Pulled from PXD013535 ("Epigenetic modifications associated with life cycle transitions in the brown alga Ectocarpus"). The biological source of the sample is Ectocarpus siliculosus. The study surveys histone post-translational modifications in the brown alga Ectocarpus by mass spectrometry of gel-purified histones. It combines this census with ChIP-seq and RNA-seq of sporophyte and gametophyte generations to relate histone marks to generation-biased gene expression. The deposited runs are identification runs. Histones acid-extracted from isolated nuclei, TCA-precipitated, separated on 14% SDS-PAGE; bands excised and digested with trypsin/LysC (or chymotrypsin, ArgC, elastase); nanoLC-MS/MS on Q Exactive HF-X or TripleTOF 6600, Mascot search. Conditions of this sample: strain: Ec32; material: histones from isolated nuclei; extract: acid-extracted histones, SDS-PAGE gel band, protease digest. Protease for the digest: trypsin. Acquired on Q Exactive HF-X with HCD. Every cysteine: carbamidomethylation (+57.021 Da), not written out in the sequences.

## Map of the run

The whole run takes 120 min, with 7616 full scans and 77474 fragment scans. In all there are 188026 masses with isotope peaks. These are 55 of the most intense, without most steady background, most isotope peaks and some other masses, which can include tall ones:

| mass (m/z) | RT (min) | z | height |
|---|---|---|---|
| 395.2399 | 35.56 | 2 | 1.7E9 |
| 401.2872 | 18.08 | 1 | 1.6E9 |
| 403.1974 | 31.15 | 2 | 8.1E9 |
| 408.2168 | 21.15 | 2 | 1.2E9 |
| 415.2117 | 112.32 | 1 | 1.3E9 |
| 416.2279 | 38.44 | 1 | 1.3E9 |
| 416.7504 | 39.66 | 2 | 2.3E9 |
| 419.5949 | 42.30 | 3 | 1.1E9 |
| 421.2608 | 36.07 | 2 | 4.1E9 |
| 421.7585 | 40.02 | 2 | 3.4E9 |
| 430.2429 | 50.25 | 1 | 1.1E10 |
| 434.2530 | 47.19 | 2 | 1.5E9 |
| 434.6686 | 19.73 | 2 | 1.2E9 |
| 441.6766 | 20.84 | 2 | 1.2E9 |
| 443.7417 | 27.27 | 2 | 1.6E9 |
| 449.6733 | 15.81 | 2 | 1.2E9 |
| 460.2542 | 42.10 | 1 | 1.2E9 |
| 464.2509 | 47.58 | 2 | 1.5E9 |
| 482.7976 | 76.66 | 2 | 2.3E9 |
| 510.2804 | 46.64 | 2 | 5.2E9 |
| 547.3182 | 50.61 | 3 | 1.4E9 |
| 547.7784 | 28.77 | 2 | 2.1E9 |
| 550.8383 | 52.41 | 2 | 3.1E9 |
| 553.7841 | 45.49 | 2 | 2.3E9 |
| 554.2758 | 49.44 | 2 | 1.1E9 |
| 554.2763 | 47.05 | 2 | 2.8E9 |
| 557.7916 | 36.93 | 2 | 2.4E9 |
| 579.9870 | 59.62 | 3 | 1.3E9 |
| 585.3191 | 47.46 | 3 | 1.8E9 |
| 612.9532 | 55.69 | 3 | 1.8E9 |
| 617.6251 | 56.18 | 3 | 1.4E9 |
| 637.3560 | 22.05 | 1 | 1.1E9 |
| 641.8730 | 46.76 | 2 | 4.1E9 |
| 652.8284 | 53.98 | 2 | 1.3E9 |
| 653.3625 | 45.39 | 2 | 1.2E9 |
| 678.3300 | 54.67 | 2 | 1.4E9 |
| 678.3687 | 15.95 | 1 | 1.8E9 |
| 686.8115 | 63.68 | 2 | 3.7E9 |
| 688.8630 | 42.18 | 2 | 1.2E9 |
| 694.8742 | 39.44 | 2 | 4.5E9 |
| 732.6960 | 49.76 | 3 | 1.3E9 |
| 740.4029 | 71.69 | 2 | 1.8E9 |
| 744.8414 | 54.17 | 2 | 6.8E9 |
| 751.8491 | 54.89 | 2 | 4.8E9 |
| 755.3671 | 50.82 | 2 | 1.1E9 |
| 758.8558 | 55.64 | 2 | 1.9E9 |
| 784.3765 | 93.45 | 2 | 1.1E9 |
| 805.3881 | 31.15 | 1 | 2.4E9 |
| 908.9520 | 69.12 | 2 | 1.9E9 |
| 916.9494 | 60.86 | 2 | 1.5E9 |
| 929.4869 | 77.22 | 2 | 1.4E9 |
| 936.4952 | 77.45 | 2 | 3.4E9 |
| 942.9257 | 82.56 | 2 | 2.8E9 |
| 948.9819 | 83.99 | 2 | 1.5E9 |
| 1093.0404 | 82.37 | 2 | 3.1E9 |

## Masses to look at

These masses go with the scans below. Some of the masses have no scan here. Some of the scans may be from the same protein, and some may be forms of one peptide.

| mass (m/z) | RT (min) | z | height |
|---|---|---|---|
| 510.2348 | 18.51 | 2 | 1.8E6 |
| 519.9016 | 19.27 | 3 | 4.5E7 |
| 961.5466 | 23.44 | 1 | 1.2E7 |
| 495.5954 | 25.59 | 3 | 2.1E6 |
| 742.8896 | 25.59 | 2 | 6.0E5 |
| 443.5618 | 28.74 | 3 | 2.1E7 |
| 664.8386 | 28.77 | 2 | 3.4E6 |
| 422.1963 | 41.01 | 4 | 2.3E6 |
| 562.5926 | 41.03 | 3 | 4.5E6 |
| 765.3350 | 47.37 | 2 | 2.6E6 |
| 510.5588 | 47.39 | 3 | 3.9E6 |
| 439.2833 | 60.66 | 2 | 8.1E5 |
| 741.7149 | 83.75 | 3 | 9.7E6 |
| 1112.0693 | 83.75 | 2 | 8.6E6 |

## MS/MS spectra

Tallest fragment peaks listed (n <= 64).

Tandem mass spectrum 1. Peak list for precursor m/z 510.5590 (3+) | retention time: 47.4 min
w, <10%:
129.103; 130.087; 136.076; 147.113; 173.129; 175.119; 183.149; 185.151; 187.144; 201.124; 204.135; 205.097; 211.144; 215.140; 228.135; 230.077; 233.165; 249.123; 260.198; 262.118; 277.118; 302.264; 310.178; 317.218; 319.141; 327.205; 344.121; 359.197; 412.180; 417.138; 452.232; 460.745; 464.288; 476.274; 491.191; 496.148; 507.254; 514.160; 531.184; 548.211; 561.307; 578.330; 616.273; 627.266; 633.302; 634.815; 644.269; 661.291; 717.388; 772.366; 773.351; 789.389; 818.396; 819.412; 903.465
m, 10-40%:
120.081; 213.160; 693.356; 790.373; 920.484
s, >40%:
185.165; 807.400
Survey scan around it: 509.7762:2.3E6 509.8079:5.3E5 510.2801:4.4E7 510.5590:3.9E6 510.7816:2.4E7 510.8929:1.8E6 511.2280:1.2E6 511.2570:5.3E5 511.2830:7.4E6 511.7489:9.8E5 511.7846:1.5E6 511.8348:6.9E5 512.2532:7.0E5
Top candidate: FEFDKYM[Oxidation]NEYK
Conf.: probable
Not ruled out: none close
Assigned peaks: imm F at 120.08, y1-H2O at 129.10, y1-NH3 at 130.09, imm Y at 136.08, y1 at 147.11, a2 at 249.12, b2 at 277.12, y2 at 310.18
Another precursor seems to contribute: VINDNFGIK, charge 2, m/z 510.28; its peaks: b2 at 213.16, y2 at 260.20, y3 at 317.22, b3 at 327.21, y4 at 464.29, y5 at 578.33, y6 at 693.36, y7 at 807.40, y8 at 920.48

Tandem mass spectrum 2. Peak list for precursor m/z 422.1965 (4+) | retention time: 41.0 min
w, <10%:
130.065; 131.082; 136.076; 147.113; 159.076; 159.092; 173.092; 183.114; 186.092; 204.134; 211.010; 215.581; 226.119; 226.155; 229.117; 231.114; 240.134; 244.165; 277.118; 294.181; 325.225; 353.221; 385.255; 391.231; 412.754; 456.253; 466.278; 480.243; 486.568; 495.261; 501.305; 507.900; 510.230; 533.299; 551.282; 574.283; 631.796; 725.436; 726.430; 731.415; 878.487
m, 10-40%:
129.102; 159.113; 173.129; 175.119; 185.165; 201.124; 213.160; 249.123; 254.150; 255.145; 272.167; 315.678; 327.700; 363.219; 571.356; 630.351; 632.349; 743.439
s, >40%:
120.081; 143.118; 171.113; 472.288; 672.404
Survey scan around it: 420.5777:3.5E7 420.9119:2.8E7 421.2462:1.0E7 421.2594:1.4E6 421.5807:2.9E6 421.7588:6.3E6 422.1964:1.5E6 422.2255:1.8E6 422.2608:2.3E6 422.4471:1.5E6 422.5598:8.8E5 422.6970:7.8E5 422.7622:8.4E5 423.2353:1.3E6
Top candidate: FEFDKYM[Oxidation]NEYKR
Conf.: confident
Not ruled out: none close
Assigned peaks: imm F at 120.08, imm Y at 136.08, y1 at 175.12, a2 at 249.12, b2 at 277.12, y3 at 466.28, y7^2+ at 510.23, y8^2+ at 574.28, y9^2+ at 631.80
Another precursor seems to contribute: VATVSLPR, charge 2, m/z 421.76; its peaks: b2 at 171.11, y3 at 385.26, y4 at 472.29, y5 at 571.36, y6 at 672.40, y7 at 743.44

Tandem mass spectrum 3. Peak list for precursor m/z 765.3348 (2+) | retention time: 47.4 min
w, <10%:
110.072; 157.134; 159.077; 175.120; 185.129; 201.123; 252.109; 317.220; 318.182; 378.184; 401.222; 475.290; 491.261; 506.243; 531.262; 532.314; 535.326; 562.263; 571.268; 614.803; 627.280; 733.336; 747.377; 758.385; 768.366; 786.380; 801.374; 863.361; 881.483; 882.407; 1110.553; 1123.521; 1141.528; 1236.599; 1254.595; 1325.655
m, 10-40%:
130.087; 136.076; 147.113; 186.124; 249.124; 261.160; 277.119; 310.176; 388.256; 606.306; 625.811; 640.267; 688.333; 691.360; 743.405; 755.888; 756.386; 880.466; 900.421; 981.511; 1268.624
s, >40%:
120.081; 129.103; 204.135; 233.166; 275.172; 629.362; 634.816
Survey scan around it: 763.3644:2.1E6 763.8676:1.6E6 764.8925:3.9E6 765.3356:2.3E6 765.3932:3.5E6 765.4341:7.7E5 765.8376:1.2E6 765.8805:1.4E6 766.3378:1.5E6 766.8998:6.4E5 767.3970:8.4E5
Same neutral mass as scan 1, at another charge and at about the same time. Recurring here: scan 1's b2, y1 and y2.
Top candidate: FEFDKYM[Oxidation]NEYK
Conf.: probable
Not ruled out: none close
Assigned peaks: imm F at 120.08, y1-H2O at 129.10, y1-NH3 at 130.09, imm Y at 136.08, y1 at 147.11, a2 at 249.12, b2 at 277.12, y2 at 310.18, y9^2+ at 627.28, p-CH4SO^2+ at 733.34, y6 at 863.36

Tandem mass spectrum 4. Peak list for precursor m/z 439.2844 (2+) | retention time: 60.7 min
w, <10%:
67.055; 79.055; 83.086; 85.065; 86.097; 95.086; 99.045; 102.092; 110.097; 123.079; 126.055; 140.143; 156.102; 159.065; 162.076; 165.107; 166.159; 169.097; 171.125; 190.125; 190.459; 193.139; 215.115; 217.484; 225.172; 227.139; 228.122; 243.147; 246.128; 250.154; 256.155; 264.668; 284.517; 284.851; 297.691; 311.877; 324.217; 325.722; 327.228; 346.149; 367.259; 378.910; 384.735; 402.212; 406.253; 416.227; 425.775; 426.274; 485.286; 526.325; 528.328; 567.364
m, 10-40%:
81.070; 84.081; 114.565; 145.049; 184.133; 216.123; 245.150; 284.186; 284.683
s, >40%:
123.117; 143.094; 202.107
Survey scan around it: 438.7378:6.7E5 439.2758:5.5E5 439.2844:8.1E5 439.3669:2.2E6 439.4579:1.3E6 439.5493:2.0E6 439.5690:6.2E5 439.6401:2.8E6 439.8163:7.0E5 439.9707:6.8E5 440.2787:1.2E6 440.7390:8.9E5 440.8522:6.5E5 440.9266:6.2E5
Top candidate: no reliable match

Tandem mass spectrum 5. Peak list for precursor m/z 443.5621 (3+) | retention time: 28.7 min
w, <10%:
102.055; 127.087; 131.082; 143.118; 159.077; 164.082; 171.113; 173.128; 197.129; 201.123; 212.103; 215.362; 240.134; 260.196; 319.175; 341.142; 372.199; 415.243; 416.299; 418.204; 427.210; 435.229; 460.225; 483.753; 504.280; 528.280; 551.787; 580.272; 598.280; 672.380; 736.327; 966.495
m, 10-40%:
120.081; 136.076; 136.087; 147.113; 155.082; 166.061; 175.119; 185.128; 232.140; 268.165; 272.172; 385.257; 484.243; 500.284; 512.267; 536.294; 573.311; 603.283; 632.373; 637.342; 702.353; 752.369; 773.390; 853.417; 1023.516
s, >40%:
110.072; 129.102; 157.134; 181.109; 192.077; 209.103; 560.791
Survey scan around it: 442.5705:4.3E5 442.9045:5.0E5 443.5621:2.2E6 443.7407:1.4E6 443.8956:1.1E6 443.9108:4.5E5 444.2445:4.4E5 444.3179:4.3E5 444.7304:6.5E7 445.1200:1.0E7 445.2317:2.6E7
Top candidate: AHPGLTDHDLPR
Conf.: confident
Not ruled out: none close
Assigned peaks: imm H at 110.07, internal PG-CO at 127.09, internal GL-CO at 143.12, internal PG at 155.08, internal GL at 171.11, y1 at 175.12, a2 at 181.11, b2 at 209.10, internal PGL at 268.17, y2 at 272.17, y5^2+ at 319.18, y3 at 385.26, y7-H2O^2+ at 418.20, y7^2+ at 427.21, y8^2+ at 483.75, internal PGLTD at 484.24, y4 at 500.28, y9^2+ at 512.27, y10-H2O^2+ at 551.79, y10^2+ at 560.79, y5 at 637.34, y6 at 752.37, y7 at 853.42, y8 at 966.50, y9 at 1023.52

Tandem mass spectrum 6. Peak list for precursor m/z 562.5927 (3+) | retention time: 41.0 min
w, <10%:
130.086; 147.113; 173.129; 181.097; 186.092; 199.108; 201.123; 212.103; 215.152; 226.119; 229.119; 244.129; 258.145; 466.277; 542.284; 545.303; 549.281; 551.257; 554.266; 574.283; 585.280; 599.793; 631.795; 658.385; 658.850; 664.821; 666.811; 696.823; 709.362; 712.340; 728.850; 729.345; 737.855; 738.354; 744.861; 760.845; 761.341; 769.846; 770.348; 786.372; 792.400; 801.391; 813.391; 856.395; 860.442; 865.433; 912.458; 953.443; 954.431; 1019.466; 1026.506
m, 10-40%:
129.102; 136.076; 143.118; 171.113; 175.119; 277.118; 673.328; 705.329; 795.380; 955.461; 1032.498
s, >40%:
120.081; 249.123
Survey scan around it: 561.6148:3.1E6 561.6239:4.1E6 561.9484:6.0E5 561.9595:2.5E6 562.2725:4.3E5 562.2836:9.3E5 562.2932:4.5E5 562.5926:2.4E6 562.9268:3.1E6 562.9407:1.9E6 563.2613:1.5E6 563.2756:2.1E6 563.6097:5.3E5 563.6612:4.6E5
The same neutral mass as scan 2, in a different charge state and at about the same time. Recurring here: that scan's b2, y1, y3, y8^2+ and y9^2+.
Top candidate: FEFDKYM[Oxidation]NEYKR
Conf.: confident
Not ruled out: none close
Assigned peaks: imm F at 120.08, imm Y at 136.08, y1 at 175.12, internal DK at 244.13, a2 at 249.12, b2 at 277.12, y3 at 466.28, y8-CH4SO^2+ at 542.28, y8^2+ at 574.28, y9-CH4SO^2+ at 599.79, y9^2+ at 631.80, y10-CH4SO^2+ at 673.33, y10-NH3^2+ at 696.82, y10^2+ at 705.33, y5 at 709.36, y11-CH4SO^2+ at 737.86, y11-CH4SO^2+ M+1 at 738.35, y11-H2O^2+ at 760.85, y11-NH3^2+ at 761.34, y11^2+ at 769.85, y11^2+ M+1 at 770.35, y6-CH4SO at 792.40, y6 at 856.40, y7-CH4SO at 955.46, y7 at 1019.47

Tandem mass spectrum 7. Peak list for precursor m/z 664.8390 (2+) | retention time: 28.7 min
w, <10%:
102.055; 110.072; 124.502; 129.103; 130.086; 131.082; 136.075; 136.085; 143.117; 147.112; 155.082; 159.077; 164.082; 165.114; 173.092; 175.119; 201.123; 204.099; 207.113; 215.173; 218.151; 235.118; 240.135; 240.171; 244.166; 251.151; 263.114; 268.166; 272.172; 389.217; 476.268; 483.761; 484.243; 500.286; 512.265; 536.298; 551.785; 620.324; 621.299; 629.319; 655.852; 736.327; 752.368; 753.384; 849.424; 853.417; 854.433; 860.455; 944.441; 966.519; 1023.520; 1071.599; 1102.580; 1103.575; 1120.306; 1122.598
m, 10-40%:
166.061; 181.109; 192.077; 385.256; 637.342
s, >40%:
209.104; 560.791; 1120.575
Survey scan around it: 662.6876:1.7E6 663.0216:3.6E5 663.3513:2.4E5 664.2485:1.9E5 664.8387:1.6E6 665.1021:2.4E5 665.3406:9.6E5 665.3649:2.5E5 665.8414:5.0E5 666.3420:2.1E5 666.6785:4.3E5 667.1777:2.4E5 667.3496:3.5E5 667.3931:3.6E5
The same neutral mass as scan 5, in a different charge state and at about the same time. The peaks in common include scan 5's y3, y4, y5, y6, y7, y9, y9^2+ and y10^2+.
Top candidate: AHPGLTDHDLPR
Conf.: confident
Not ruled out: none close
Assigned peaks: imm H at 110.07, internal PG at 155.08, y1 at 175.12, a2 at 181.11, b2 at 209.10, internal HP at 235.12, internal PGL at 268.17, y2 at 272.17, y3 at 385.26, internal PGLTD at 484.24, y4 at 500.29, y9^2+ at 512.27, y10-H2O^2+ at 551.79, y10^2+ at 560.79, internal PGLTDH at 621.30, y11^2+ at 629.32, y5 at 637.34, y6 at 752.37, y7 at 853.42, y9 at 1023.52, y10 at 1120.58

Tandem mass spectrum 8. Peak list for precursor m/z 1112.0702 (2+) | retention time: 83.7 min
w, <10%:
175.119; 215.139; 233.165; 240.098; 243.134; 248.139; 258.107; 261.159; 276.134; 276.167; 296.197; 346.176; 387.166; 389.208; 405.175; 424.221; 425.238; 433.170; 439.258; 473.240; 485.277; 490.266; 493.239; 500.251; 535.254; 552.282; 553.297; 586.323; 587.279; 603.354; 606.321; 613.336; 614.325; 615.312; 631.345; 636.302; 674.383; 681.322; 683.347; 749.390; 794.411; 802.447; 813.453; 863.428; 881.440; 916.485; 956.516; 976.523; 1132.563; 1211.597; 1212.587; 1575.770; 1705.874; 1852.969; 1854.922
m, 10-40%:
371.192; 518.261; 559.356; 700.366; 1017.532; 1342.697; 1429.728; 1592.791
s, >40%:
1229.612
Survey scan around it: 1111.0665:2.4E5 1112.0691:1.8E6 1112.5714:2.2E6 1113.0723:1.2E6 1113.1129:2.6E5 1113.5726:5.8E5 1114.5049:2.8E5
Top candidate: LEQFLYSLPDTNQDGLITR
Conf.: confident
Not ruled out: none close
Assigned peaks: y1 at 175.12, a2 at 215.14, internal FL-CO at 233.17, internal EQ-H2O at 240.10, b2 at 243.13, internal QF-CO at 248.14, internal EQ at 258.11, internal FL at 261.16, internal QF at 276.13, y2 at 276.17, b3 at 371.19, internal EQF-H2O at 387.17, internal EQF at 405.18, internal FLY at 424.22, a4 at 490.27, b4-H2O at 500.25, b4 at 518.26, internal QFLY at 552.28, y5 at 559.36, a5 at 603.35, b5-H2O at 613.34, y11^2+ at 615.31, b5 at 631.35, y6 at 674.38, b6 at 794.41, y7 at 802.45, b7-H2O at 863.43, b7 at 881.44, y8 at 916.49, b8-H2O at 976.52, y9 at 1017.53, y10 at 1132.56, y11-H2O at 1211.60, y11-NH3 at 1212.59, y11 at 1229.61, y12 at 1342.70, y13 at 1429.73, y14-NH3 at 1575.77, y14 at 1592.79, y15 at 1705.87

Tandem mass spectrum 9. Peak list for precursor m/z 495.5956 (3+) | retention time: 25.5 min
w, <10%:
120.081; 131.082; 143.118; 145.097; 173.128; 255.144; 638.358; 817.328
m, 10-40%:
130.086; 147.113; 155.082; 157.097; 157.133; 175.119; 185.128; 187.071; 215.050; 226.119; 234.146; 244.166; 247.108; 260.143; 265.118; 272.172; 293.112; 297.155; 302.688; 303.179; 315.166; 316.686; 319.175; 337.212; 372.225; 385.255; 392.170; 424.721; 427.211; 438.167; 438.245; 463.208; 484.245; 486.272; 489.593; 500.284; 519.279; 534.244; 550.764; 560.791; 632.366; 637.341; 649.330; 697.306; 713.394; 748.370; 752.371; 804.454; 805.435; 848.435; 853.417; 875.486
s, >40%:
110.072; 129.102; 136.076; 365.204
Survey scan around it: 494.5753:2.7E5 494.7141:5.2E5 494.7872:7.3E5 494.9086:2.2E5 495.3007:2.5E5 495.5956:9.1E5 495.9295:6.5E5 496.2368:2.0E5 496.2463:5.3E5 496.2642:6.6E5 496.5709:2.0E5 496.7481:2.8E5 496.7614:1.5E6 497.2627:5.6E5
Against scan 5, this peptide measures about 156.10 Da heavier. Recurring here: scan 5's y3, y4, y5, y5^2+, y6, y7, y7^2+ and y10^2+. Shifted by that mass: scan 5's b2 to 365.20 (b3 here).
Top candidate: RAHPGLTDHDLPR
Conf.: confident
Not ruled out: none close
Assigned peaks: imm H at 110.07, y1 at 175.12, y2-NH3 at 255.14, b5^2+ at 260.14, y2 at 272.17, b6^2+ at 316.69, y5^2+ at 319.18, a3 at 337.21, b3 at 365.20, y3 at 385.26, b8^2+ at 424.72, y7^2+ at 427.21, b9-H2O^2+ at 484.25, p-H2O^3+ at 489.59, y4 at 500.28, b5 at 519.28, b10^2+ at 550.76, y10^2+ at 560.79, b6 at 632.37, y5 at 637.34, y6 at 752.37, b8 at 848.44, y7 at 853.42

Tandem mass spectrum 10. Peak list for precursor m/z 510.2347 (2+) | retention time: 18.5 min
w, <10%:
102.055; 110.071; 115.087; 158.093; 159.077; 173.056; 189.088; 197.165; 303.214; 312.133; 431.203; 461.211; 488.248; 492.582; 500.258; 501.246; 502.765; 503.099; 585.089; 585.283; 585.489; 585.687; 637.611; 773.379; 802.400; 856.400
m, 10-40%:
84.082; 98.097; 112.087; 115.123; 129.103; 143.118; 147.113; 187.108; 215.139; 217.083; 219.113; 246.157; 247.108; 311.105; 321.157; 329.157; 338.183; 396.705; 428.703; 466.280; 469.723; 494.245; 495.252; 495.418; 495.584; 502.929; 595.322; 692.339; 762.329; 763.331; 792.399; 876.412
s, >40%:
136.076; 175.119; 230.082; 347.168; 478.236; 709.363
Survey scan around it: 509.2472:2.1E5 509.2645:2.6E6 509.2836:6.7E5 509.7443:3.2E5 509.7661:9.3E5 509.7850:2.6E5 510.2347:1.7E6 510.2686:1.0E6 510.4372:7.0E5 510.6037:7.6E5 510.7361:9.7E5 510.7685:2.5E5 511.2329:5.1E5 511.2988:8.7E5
Relative to scan 6, the neutral mass is about 666.30 Da lighter. Recurring here: that scan's y1, y3, y5 and y6.
Top candidate: YM[Oxidation]NEYKR
Conf.: confident
Not ruled out: none close
Assigned peaks: imm K-NH3 at 84.08, imm E at 102.06, imm R-NH3 at 112.09, imm Y at 136.08, y1-NH3 at 158.09, y1 at 175.12, b2-CH4SO at 247.11, y2 at 303.21, b2 at 311.11, y6-CH4SO^2+ at 396.71, y6^2+ at 428.70, y3 at 466.28, p-CH4SO^2+ at 478.24, y4 at 595.32, y5-NH3 at 692.34, y5 at 709.36, y6-CH4SO at 792.40, y6 at 856.40

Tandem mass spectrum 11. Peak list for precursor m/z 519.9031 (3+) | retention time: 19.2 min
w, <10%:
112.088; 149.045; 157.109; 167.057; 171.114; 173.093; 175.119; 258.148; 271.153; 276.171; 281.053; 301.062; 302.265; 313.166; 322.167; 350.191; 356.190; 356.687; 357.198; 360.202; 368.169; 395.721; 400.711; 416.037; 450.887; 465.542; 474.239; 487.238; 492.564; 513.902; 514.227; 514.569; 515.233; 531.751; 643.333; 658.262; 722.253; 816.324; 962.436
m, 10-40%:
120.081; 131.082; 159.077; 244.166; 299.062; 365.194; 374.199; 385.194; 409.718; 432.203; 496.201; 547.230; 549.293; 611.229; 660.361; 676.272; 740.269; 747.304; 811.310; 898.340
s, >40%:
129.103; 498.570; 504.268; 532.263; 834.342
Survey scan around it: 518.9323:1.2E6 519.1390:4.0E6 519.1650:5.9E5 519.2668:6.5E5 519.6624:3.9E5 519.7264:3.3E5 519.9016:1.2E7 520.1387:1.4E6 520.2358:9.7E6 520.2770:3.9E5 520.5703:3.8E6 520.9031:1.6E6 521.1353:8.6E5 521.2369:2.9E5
Top candidate: no confident match

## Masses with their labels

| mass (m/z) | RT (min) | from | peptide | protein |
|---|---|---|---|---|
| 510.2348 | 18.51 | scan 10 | YM[Oxidation]NEYKR | EF-hand domain-containing protein (D8LQT7) |
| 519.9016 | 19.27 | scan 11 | unlabelled | - |
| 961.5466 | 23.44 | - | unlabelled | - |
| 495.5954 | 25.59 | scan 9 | RAHPGLTDHDLPR | EF-hand domain-containing protein (D8LQT7) |
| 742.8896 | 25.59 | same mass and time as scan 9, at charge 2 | RAHPGLTDHDLPR | EF-hand domain-containing protein (D8LQT7) |
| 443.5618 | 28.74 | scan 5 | AHPGLTDHDLPR | EF-hand domain-containing protein (D8LQT7) |
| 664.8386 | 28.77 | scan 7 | AHPGLTDHDLPR | EF-hand domain-containing protein (D8LQT7) |
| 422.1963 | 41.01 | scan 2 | FEFDKYM[Oxidation]NEYKR | EF-hand domain-containing protein (D8LQT7) |
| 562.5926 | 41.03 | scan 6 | FEFDKYM[Oxidation]NEYKR | EF-hand domain-containing protein (D8LQT7) |
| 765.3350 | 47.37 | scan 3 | FEFDKYM[Oxidation]NEYK | EF-hand domain-containing protein (D8LQT7) |
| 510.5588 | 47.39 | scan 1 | FEFDKYM[Oxidation]NEYK | EF-hand domain-containing protein (D8LQT7) |
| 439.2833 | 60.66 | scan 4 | unlabelled | - |
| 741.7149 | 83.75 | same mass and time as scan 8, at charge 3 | LEQFLYSLPDTNQDGLITR | EF-hand domain-containing protein (D8LQT7) |
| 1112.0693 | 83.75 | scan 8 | LEQFLYSLPDTNQDGLITR | EF-hand domain-containing protein (D8LQT7) |

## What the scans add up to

- Scans 1, 2, 3, 5, 6, 7, 8, 9 and 10: 6 peptides of EF-hand domain-containing protein (Esi_0060_0090, D8LQT7). These scans cover residues 160-202 of its 231 residues.